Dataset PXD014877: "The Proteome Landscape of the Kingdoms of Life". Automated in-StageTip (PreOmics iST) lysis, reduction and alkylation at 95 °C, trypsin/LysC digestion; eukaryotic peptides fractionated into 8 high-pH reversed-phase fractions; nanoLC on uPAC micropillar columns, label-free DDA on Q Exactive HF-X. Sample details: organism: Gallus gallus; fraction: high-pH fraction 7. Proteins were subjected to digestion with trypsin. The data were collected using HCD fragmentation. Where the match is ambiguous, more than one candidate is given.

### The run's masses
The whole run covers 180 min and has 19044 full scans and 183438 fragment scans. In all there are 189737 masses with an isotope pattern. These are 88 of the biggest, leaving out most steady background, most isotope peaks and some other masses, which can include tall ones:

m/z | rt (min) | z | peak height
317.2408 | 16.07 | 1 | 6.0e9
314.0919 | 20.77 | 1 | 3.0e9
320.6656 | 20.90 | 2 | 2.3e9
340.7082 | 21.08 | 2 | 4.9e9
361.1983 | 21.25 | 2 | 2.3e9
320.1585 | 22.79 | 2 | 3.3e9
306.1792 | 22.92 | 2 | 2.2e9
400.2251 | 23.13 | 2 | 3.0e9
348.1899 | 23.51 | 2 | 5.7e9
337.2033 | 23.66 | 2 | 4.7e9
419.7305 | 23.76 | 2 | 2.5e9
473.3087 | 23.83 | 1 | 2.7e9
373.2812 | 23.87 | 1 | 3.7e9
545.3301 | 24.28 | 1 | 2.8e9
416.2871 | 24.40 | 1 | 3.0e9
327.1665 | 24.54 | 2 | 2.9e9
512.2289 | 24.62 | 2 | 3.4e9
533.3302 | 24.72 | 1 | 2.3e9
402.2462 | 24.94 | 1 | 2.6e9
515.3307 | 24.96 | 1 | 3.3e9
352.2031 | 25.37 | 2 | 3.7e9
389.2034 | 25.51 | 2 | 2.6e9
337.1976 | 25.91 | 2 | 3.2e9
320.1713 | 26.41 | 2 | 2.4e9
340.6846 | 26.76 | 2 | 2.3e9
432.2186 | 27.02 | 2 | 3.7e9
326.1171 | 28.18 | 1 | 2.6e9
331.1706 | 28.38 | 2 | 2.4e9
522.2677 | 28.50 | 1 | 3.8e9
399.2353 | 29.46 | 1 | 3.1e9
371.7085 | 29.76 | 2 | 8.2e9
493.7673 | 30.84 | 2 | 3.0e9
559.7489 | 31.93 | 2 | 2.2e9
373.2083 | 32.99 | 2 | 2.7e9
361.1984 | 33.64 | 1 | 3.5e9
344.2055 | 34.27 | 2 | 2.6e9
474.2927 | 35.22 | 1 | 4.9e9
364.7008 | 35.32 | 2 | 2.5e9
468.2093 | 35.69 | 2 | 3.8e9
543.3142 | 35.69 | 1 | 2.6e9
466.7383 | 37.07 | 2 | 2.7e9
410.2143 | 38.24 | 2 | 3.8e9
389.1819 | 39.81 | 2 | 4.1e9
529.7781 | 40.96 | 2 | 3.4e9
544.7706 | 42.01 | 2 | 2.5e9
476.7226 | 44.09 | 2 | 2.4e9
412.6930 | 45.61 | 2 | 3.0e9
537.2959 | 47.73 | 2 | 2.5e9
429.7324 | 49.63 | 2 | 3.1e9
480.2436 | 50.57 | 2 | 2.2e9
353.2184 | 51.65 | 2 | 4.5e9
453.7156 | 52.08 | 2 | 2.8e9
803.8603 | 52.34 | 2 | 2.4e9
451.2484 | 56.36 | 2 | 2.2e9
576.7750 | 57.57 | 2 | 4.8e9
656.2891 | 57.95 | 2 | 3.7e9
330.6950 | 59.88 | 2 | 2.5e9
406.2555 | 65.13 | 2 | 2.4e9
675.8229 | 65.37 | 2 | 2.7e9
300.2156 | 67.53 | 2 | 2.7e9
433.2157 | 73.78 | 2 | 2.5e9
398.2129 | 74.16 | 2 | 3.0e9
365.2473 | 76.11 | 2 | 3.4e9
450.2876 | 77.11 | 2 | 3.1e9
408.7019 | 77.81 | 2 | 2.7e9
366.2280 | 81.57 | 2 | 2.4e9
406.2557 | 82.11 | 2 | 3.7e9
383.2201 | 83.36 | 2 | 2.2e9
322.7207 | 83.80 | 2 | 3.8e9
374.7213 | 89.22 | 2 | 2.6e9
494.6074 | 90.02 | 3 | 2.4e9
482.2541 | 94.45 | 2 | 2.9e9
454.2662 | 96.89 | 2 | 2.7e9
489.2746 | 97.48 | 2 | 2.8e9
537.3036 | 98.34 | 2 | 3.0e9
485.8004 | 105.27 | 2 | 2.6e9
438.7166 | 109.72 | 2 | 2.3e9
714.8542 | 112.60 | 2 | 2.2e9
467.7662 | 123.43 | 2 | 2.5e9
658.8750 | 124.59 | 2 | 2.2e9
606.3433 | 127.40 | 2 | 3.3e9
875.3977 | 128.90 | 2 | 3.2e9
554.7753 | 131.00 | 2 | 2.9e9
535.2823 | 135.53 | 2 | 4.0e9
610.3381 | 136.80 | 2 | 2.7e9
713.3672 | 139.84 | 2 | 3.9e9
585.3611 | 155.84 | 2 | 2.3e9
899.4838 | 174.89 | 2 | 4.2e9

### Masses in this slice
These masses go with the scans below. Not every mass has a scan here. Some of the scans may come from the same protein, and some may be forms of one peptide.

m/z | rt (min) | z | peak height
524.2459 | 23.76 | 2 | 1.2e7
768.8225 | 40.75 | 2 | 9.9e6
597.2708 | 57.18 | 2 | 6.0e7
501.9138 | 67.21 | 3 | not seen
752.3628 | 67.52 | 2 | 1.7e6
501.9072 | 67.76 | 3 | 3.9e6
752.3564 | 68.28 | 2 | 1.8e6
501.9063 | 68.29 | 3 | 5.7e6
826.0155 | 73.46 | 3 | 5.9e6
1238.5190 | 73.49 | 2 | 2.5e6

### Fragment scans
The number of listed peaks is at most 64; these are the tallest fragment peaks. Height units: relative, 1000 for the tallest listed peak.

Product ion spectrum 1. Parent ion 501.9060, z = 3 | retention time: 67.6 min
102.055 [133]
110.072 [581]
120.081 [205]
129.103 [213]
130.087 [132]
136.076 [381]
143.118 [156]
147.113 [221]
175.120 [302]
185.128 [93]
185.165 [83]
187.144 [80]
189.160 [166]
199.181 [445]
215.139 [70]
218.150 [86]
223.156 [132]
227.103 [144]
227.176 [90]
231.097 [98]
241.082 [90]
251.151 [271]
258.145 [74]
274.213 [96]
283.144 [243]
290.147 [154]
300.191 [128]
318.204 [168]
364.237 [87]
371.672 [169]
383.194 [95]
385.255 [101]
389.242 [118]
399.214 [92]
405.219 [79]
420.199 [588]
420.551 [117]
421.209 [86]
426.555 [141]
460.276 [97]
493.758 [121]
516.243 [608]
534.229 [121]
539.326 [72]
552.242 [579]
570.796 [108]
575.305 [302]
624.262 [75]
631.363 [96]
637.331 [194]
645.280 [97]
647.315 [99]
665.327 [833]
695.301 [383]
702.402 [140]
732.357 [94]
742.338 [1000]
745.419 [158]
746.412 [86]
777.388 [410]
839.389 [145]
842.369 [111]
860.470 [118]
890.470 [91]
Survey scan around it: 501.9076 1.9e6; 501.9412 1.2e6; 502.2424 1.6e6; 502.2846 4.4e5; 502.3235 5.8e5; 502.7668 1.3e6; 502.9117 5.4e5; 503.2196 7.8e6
Peptide: HLN[Deamidated]GELPPEPEDR [0.95]
From: Methionine aminopeptidase 2 (METAP2, A0A8V0YJE7)
Matched peaks: immonium E = 102.06; immonium H = 110.07; y1 = 175.12; a2 = 223.16; int(PE) = 227.10; b2 = 251.15; y2 = 290.15; y6^2 = 371.67; y7^2 = 420.20; int(PPEP) = 421.21; y4 = 516.24; b5-H2O = 534.23; b5 = 552.24; a6 = 637.33; y5 = 645.28; b6-H2O = 647.32; b6 = 665.33; y6 = 742.34; y7 = 839.39

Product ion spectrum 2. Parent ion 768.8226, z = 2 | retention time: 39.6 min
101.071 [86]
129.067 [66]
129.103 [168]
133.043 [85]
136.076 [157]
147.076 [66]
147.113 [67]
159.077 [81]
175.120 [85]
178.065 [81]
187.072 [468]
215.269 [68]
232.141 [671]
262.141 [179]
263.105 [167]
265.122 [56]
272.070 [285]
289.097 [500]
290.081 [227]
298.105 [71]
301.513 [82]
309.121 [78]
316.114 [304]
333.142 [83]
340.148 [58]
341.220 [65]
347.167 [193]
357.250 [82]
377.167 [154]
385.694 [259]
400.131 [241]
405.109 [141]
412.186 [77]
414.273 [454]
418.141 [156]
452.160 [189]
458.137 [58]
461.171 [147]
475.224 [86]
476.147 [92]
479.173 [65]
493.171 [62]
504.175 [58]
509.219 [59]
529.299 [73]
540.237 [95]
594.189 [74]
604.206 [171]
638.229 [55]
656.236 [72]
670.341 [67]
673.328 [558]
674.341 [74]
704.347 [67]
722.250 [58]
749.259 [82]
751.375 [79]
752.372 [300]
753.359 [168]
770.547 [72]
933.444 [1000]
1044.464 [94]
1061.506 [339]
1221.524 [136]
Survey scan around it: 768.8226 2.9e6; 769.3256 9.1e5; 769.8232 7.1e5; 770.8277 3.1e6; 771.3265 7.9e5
Peptide: GEEC[Carbamidomethyl]QYPPTQDGR [0.99]
From: Methionine aminopeptidase 2 (METAP2, A0A8V0YJE7)
Matched peaks: immonium Q = 101.07; immonium C(cam) = 133.04; immonium Y = 136.08; a2 = 159.08; y1 = 175.12; b2 = 187.07; y2 = 232.14; int(EC[Carbamidomethyl]-H2O) = 272.07; int(C[Carbamidomethyl]Q) = 289.10; int(EC[Carbamidomethyl]) = 290.08; b3-H2O = 298.11; b3 = 316.11; y3 = 347.17; y7^2 = 385.69; int(EC[Carbamidomethyl]Q-H2O) = 400.13; int(EC[Carbamidomethyl]Q) = 418.14; int(C[Carbamidomethyl]QY) = 452.16; b4-H2O = 458.14; y4 = 475.22; b4 = 476.15; b5 = 604.21; y6 = 673.33; b6-H2O = 749.26; y7-H2O = 752.37; y7-NH3 = 753.36; y8 = 933.44; y9 = 1061.51; y10 = 1221.52

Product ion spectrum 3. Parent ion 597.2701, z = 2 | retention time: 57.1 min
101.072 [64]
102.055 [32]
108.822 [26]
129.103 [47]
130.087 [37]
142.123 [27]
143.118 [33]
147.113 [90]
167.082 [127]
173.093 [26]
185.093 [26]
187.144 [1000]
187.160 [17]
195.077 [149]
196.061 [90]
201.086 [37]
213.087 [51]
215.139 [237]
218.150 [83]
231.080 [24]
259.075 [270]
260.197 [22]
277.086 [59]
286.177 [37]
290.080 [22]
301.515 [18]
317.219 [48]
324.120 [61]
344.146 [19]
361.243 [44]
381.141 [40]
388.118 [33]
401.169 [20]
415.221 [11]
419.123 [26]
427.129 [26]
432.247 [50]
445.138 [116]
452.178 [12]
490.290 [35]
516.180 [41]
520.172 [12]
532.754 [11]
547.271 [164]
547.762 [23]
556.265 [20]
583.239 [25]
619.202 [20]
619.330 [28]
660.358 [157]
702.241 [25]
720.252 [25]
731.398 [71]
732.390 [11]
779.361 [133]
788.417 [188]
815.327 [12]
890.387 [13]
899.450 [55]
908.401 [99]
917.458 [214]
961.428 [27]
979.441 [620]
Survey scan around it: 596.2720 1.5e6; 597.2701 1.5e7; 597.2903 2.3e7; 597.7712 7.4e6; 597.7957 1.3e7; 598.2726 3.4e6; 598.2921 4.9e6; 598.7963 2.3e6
Peptide: EM[Oxidation]EGALDDVAK [0.99]
From: Methionine aminopeptidase 2 (METAP2, A0A8V0YJE7)
Matched peaks: a1 = 102.06; y1-H2O = 129.10; y1-NH3 = 130.09; y1 = 147.11; b2-CH4SO = 213.09; y2 = 218.15; b2-H2O = 259.08; b2 = 277.09; y3 = 317.22; int(LDD) = 344.15; b3-H2O = 388.12; int(DDVA) = 401.17; y4-NH3 = 415.22; y4 = 432.25; b4-H2O = 445.14; b5-H2O = 516.18; y10^2 = 532.75; y5 = 547.27; y6 = 660.36; y7 = 731.40; y8 = 788.42; y9-H2O = 899.45; y9 = 917.46
Apparently also in the isolation window: TIAEC[Carbamidomethyl]EETLK/2 at m/z 597.29, with b2 = 215.14; y2 = 260.20; b3 = 286.18; y3 = 361.24; y4 = 490.29; y5 = 619.33; y6 = 779.36; y7 = 908.40; y8 = 979.44

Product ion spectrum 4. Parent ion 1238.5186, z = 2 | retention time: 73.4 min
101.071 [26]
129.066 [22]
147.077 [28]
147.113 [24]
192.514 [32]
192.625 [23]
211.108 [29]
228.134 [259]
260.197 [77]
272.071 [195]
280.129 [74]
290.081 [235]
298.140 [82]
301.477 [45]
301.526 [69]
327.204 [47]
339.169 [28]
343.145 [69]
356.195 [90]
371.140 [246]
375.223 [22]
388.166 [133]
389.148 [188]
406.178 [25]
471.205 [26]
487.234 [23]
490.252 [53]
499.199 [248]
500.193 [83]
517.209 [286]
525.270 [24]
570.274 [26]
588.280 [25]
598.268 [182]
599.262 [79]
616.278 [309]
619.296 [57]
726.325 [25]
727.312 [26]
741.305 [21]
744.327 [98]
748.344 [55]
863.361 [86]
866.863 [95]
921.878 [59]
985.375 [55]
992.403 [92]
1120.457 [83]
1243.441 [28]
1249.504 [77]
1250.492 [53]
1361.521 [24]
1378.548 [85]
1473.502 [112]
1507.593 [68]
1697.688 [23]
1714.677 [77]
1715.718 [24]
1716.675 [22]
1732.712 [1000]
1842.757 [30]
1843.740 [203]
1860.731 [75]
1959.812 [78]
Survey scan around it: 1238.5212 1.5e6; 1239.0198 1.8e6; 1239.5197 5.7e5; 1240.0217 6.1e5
Peptide: EC[Carbamidomethyl]VQVQPQEEEQEDEEDDIK [0.99]
From: Telomerase-binding protein EST1A (SMG6, A0A8V1AM23)
Matched peaks: immonium Q = 101.07; y1 = 147.11; int(VQ) = 228.13; y2 = 260.20; b2-H2O = 272.07; b2 = 290.08; int(VQV) = 327.20; int(QVQ) = 356.20; b3-H2O = 371.14; y3 = 375.22; int(C[Carbamidomethyl]VQ) = 388.17; b3 = 389.15; int(C[Carbamidomethyl]VQV) = 487.23; y4 = 490.25; b4-H2O = 499.20; b4 = 517.21; a5 = 588.28; b5-H2O = 598.27; b5 = 616.28; y5 = 619.30; b6-H2O = 726.33; b6-NH3 = 727.31; int(PQEEEQ) = 741.31; b6 = 744.33; y6 = 748.34; y7 = 863.36; y14^2 = 866.86; y15-H2O^2 = 921.88; y8 = 992.40; y9 = 1120.46; y10 = 1249.50; y11-NH3 = 1361.52; y11 = 1378.55; y12 = 1507.59; y14-H2O = 1714.68; y14 = 1732.71; y15-H2O = 1842.76; y15-NH3 = 1843.74; y15 = 1860.73; y16 = 1959.81

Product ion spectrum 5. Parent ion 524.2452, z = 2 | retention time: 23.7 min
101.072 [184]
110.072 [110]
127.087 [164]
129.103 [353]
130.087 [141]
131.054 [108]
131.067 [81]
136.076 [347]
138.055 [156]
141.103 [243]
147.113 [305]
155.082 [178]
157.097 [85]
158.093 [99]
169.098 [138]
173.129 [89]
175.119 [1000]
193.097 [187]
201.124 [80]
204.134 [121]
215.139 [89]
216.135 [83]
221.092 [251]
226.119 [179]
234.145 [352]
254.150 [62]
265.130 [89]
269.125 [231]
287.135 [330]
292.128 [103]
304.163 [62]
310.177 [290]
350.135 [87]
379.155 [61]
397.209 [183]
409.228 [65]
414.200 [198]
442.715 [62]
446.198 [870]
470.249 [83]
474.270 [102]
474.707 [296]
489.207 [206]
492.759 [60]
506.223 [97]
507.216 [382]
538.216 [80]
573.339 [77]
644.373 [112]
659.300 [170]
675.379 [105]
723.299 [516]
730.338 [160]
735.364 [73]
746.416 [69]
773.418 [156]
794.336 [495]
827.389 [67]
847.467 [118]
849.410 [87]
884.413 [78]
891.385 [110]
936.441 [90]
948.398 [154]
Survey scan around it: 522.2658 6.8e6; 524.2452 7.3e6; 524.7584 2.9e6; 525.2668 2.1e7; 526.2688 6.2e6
Peptide: VGPAGQEM[Oxidation]DK [0.90]
From: Methionine aminopeptidase 2 (METAP2, A0A8V0YJE7)
Matched peaks: immonium Q = 101.07; a2 = 129.10; y1-NH3 = 130.09; y1 = 147.11; b2 = 157.10; int(GPA) = 226.12; b3 = 254.15; y8-CH4SO^2 = 414.20; y8^2 = 446.20; y9^2 = 474.71; y4 = 538.22; y6-CH4SO = 659.30; y6 = 723.30; y7-CH4SO = 730.34; y7 = 794.34; y8-CH4SO = 827.39; y9-CH4SO = 884.41; y8 = 891.39; y9 = 948.40

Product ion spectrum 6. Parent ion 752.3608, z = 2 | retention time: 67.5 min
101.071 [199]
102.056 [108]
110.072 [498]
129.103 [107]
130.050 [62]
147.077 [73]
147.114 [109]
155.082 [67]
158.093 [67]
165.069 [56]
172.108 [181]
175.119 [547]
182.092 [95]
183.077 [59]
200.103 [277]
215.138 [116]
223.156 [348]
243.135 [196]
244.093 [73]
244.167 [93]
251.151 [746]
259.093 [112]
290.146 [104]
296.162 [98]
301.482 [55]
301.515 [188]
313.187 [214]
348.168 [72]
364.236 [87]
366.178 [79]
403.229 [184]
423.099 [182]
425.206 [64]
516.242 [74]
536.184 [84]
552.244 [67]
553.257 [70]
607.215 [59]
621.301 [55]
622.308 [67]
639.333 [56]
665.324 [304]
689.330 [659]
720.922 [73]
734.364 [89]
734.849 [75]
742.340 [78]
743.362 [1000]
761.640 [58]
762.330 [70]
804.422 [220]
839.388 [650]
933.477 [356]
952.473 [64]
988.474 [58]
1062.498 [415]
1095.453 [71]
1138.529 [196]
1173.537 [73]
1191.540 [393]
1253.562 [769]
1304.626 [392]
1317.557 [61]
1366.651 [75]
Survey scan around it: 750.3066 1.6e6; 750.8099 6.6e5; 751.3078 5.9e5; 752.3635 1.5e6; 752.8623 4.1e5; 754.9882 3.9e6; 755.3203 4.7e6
The same neutral mass as scan 1, in a different charge state and at about the same time. The peaks in common include scan 1's b2, b5, b6, y1, y2, y4, y6 and y7.
Peptide: HLN[Deamidated]GELPPEPEDR [0.98]
From: Methionine aminopeptidase 2 (METAP2, A0A8V0YJE7)
Matched peaks: immonium E = 102.06; immonium H = 110.07; y1-NH3 = 158.09; y1 = 175.12; int(EL-CO) = 215.14; a2 = 223.16; int(EL) = 243.14; b2 = 251.15; y2 = 290.15; b3-H2O = 348.17; b3 = 366.18; y4 = 516.24; b5 = 552.24; b6 = 665.32; y6 = 742.34; y7 = 839.39; y8 = 952.47; b9 = 988.47; y10 = 1138.53; y11 = 1253.56; y12 = 1366.65
Apparently also in the isolation window: QALEEENSTVIDR/2 at m/z 752.37, with b2 = 200.10; b3 = 313.19; y3 = 403.23; y7 = 804.42; y11 = 1304.63

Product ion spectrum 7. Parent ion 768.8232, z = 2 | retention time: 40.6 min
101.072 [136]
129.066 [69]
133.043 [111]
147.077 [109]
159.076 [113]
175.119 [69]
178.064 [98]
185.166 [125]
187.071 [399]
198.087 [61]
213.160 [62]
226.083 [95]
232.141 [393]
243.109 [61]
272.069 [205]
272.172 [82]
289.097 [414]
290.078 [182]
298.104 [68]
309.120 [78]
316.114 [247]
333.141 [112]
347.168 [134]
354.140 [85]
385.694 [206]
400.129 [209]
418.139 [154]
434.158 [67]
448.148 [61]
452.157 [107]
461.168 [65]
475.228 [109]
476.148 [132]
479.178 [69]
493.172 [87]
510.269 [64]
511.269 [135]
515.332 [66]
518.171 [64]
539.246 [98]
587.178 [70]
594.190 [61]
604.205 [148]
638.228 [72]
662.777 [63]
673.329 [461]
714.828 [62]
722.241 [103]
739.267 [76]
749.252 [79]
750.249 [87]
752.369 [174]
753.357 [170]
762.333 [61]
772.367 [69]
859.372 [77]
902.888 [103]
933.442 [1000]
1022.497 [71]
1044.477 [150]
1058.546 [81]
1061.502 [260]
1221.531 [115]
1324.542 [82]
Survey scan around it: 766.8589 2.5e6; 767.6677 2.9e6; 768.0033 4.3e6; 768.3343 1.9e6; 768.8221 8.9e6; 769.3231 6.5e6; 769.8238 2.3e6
The same precursor as scan 2. The peaks in common include scan 2's y2, y3, y4, y6, y7^2, y8, y9 and y10.
Peptide: GEEC[Carbamidomethyl]QYPPTQDGR [0.99]
From: Methionine aminopeptidase 2 (METAP2, A0A8V0YJE7)
Matched peaks: immonium Q = 101.07; immonium C(cam) = 133.04; a2 = 159.08; y1 = 175.12; b2 = 187.07; y2 = 232.14; int(EC[Carbamidomethyl]-H2O) = 272.07; int(C[Carbamidomethyl]Q) = 289.10; int(EC[Carbamidomethyl]) = 290.08; b3-H2O = 298.10; b3 = 316.11; y3 = 347.17; y7^2 = 385.69; int(EC[Carbamidomethyl]Q-H2O) = 400.13; int(EC[Carbamidomethyl]Q) = 418.14; a4 = 448.15; int(C[Carbamidomethyl]QY) = 452.16; y4 = 475.23; b4 = 476.15; int(PPTQD) = 539.25; b5-NH3 = 587.18; b5 = 604.21; y6 = 673.33; b6-H2O = 749.25; y7-H2O = 752.37; y7-NH3 = 753.36; y8 = 933.44; y9-NH3 = 1044.48; y9 = 1061.50; y10 = 1221.53

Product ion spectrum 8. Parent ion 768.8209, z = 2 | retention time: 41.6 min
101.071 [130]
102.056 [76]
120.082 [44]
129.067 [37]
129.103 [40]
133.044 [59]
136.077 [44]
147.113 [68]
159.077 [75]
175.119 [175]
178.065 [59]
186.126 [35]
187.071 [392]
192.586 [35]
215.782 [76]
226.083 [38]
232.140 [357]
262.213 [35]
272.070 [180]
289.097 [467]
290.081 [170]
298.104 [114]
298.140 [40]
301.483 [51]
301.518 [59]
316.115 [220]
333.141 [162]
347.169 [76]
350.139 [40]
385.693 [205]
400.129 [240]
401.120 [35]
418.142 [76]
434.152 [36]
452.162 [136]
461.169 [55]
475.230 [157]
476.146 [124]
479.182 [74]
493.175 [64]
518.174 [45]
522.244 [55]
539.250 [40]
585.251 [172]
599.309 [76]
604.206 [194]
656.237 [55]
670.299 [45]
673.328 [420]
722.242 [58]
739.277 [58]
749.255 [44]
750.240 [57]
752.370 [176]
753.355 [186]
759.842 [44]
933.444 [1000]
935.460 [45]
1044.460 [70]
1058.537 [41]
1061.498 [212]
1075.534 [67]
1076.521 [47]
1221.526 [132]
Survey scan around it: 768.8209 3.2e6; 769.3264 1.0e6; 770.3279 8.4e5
The same precursor as scan 2, but 2 min later. Recurring here: that scan's y2, y3, y4, y6, y7^2, y8, y9 and y10.
Peptide: GEEC[Carbamidomethyl]QYPPTQDGR [0.99]
From: Methionine aminopeptidase 2 (METAP2, A0A8V0YJE7)
Matched peaks: immonium Q = 101.07; immonium E = 102.06; immonium C(cam) = 133.04; immonium Y = 136.08; a2 = 159.08; y1 = 175.12; b2 = 187.07; y2 = 232.14; int(EC[Carbamidomethyl]-H2O) = 272.07; int(C[Carbamidomethyl]Q) = 289.10; int(EC[Carbamidomethyl]) = 290.08; b3-H2O = 298.10; b3 = 316.12; y3 = 347.17; y7^2 = 385.69; int(EC[Carbamidomethyl]Q-H2O) = 400.13; int(EC[Carbamidomethyl]Q) = 418.14; int(C[Carbamidomethyl]QY) = 452.16; y4 = 475.23; b4 = 476.15; y9-H2O^2 = 522.24; int(PPTQD) = 539.25; b5 = 604.21; y6 = 673.33; b6-H2O = 749.26; b6-NH3 = 750.24; y7-H2O = 752.37; y7-NH3 = 753.36; y8 = 933.44; y9-NH3 = 1044.46; y9 = 1061.50; y10 = 1221.53

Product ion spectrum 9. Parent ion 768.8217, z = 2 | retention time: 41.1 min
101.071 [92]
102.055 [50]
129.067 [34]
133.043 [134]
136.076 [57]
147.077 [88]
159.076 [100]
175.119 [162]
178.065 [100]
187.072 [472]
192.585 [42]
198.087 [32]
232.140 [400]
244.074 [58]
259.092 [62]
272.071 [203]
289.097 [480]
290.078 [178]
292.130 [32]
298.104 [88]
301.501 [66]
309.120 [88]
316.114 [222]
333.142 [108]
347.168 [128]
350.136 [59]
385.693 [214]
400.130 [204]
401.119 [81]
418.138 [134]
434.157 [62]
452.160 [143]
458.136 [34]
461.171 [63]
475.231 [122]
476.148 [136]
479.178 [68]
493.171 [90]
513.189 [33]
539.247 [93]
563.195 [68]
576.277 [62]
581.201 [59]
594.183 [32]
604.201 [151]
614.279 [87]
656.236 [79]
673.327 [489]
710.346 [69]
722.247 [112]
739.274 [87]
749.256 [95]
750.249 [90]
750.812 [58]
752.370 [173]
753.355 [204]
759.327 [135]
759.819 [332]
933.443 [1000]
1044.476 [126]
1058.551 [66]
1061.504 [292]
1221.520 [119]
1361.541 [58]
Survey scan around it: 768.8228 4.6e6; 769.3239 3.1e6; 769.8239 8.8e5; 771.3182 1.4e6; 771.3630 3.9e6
The same precursor as scan 8. Recurring here: scan 8's y1, y2, y3, y4, y6, y7^2, y8 and y9.
Peptide: GEEC[Carbamidomethyl]QYPPTQDGR [0.99]
From: Methionine aminopeptidase 2 (METAP2, A0A8V0YJE7)
Matched peaks: immonium Q = 101.07; immonium E = 102.06; immonium C(cam) = 133.04; immonium Y = 136.08; a2 = 159.08; y1 = 175.12; b2 = 187.07; y2 = 232.14; int(EE) = 259.09; int(EC[Carbamidomethyl]-H2O) = 272.07; int(C[Carbamidomethyl]Q) = 289.10; int(EC[Carbamidomethyl]) = 290.08; int(QY) = 292.13; b3-H2O = 298.10; b3 = 316.11; y3 = 347.17; y7^2 = 385.69; int(EC[Carbamidomethyl]Q-H2O) = 400.13; int(EC[Carbamidomethyl]Q) = 418.14; int(C[Carbamidomethyl]QY) = 452.16; b4-H2O = 458.14; y4 = 475.23; b4 = 476.15; int(PPTQD) = 539.25; y5 = 576.28; int(EC[Carbamidomethyl]QY) = 581.20; b5 = 604.20; y6 = 673.33; b6-H2O = 749.26; y7-H2O = 752.37; y7-NH3 = 753.36; p-H2O^2 = 759.82; y8 = 933.44; y9-NH3 = 1044.48; y9 = 1061.50

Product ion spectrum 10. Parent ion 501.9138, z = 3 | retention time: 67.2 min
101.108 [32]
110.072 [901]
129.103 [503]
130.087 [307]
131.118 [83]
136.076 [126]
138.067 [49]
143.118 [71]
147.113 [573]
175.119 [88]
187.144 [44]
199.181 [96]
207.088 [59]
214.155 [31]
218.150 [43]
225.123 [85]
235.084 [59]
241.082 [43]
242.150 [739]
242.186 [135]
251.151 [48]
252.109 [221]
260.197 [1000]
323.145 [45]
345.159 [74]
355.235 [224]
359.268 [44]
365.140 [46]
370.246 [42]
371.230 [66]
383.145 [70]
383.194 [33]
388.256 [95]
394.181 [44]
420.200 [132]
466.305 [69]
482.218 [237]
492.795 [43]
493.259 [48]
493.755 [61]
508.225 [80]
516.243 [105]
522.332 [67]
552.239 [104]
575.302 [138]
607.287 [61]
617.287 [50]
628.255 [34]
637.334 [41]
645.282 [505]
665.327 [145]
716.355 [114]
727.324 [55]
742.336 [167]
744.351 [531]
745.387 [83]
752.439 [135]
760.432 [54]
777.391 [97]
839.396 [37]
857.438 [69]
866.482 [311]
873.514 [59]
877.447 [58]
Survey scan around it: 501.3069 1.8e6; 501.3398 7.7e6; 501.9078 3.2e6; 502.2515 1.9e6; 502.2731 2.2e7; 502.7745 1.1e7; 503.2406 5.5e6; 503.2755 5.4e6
Same neutral mass as scan 6, in a different charge state and at about the same time. The peaks in common include that scan's b2, b5, b6, y1, y4, y6 and y7.
Peptide: HLN[Deamidated]GELPPEPEDR [0.80] or HLNGELPPEPEDR with an M+1 precursor [0.10]
The extra dalton could be deamidation or an isotope peak.
From: Methionine aminopeptidase 2 (METAP2, A0A8V0YJE7)
Matched peaks for the first candidate: immonium H = 110.07; y1 = 175.12; b2 = 251.15; y5^2 = 323.15; y7^2 = 420.20; y4 = 516.24; b5 = 552.24; y5-NH3 = 628.26; a6 = 637.33; y5 = 645.28; b6 = 665.33; y6 = 742.34; y7 = 839.40

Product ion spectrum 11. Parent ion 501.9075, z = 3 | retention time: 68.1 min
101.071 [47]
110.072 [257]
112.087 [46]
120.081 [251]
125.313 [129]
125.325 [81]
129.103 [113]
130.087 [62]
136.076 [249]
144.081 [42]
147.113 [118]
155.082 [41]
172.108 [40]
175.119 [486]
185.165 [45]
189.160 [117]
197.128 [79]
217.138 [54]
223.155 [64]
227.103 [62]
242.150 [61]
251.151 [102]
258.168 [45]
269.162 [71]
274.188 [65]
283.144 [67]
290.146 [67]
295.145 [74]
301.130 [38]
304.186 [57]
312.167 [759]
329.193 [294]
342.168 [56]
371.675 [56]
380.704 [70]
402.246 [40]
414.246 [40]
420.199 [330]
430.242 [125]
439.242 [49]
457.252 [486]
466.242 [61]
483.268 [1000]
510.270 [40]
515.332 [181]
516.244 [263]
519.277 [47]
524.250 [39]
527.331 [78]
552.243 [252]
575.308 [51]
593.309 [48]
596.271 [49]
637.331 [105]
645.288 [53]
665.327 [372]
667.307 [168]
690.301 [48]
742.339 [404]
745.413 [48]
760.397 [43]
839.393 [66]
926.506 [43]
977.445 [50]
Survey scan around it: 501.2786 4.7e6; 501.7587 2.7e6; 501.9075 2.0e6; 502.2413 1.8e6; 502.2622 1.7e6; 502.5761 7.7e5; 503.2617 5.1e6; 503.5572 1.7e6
The same precursor as scan 1. Shared peaks include scan 1's y1, y2, y4, y5, y6, y6^2, y7 and y7^2.
Peptide: HLN[Deamidated]GELPPEPEDR [0.95]
From: Methionine aminopeptidase 2 (METAP2, A0A8V0YJE7)
Matched peaks: immonium H = 110.07; immonium R-NH3 = 112.09; y1 = 175.12; a2 = 223.16; b2 = 251.15; y2 = 290.15; y6^2 = 371.68; y7^2 = 420.20; y4 = 516.24; a5 = 524.25; b5 = 552.24; a6 = 637.33; y5 = 645.29; b6 = 665.33; y6 = 742.34; y7 = 839.39

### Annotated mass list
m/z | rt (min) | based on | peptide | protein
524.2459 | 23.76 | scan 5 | VGPAGQEM[Oxidation]DK | METAP2
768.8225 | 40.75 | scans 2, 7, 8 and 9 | GEEC[Carbamidomethyl]QYPPTQDGR | METAP2
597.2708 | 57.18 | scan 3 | EM[Oxidation]EGALDDVAK | METAP2
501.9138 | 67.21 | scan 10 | HLN[Deamidated]GELPPEPEDR (uncertain) | METAP2
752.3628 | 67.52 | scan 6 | HLN[Deamidated]GELPPEPEDR | METAP2
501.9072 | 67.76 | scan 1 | HLN[Deamidated]GELPPEPEDR | METAP2
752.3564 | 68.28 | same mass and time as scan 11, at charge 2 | HLN[Deamidated]GELPPEPEDR | METAP2
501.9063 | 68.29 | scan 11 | HLN[Deamidated]GELPPEPEDR | METAP2
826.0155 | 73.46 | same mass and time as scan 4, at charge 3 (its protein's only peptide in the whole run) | EC[Carbamidomethyl]VQVQPQEEEQEDEEDDIK | SMG6 (rests on one peptide)
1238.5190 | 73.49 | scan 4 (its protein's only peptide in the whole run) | EC[Carbamidomethyl]VQVQPQEEEQEDEEDDIK | SMG6 (rests on one peptide)

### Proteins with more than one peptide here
- Scans 1, 2, 3, 5, 6, 7, 8, 9, 10 and 11: 4 peptides of Methionine aminopeptidase 2 (METAP2, A0A8V0YJE7). These scans cover residues 14-26, 50-70 and 133-145 of its 529 residues.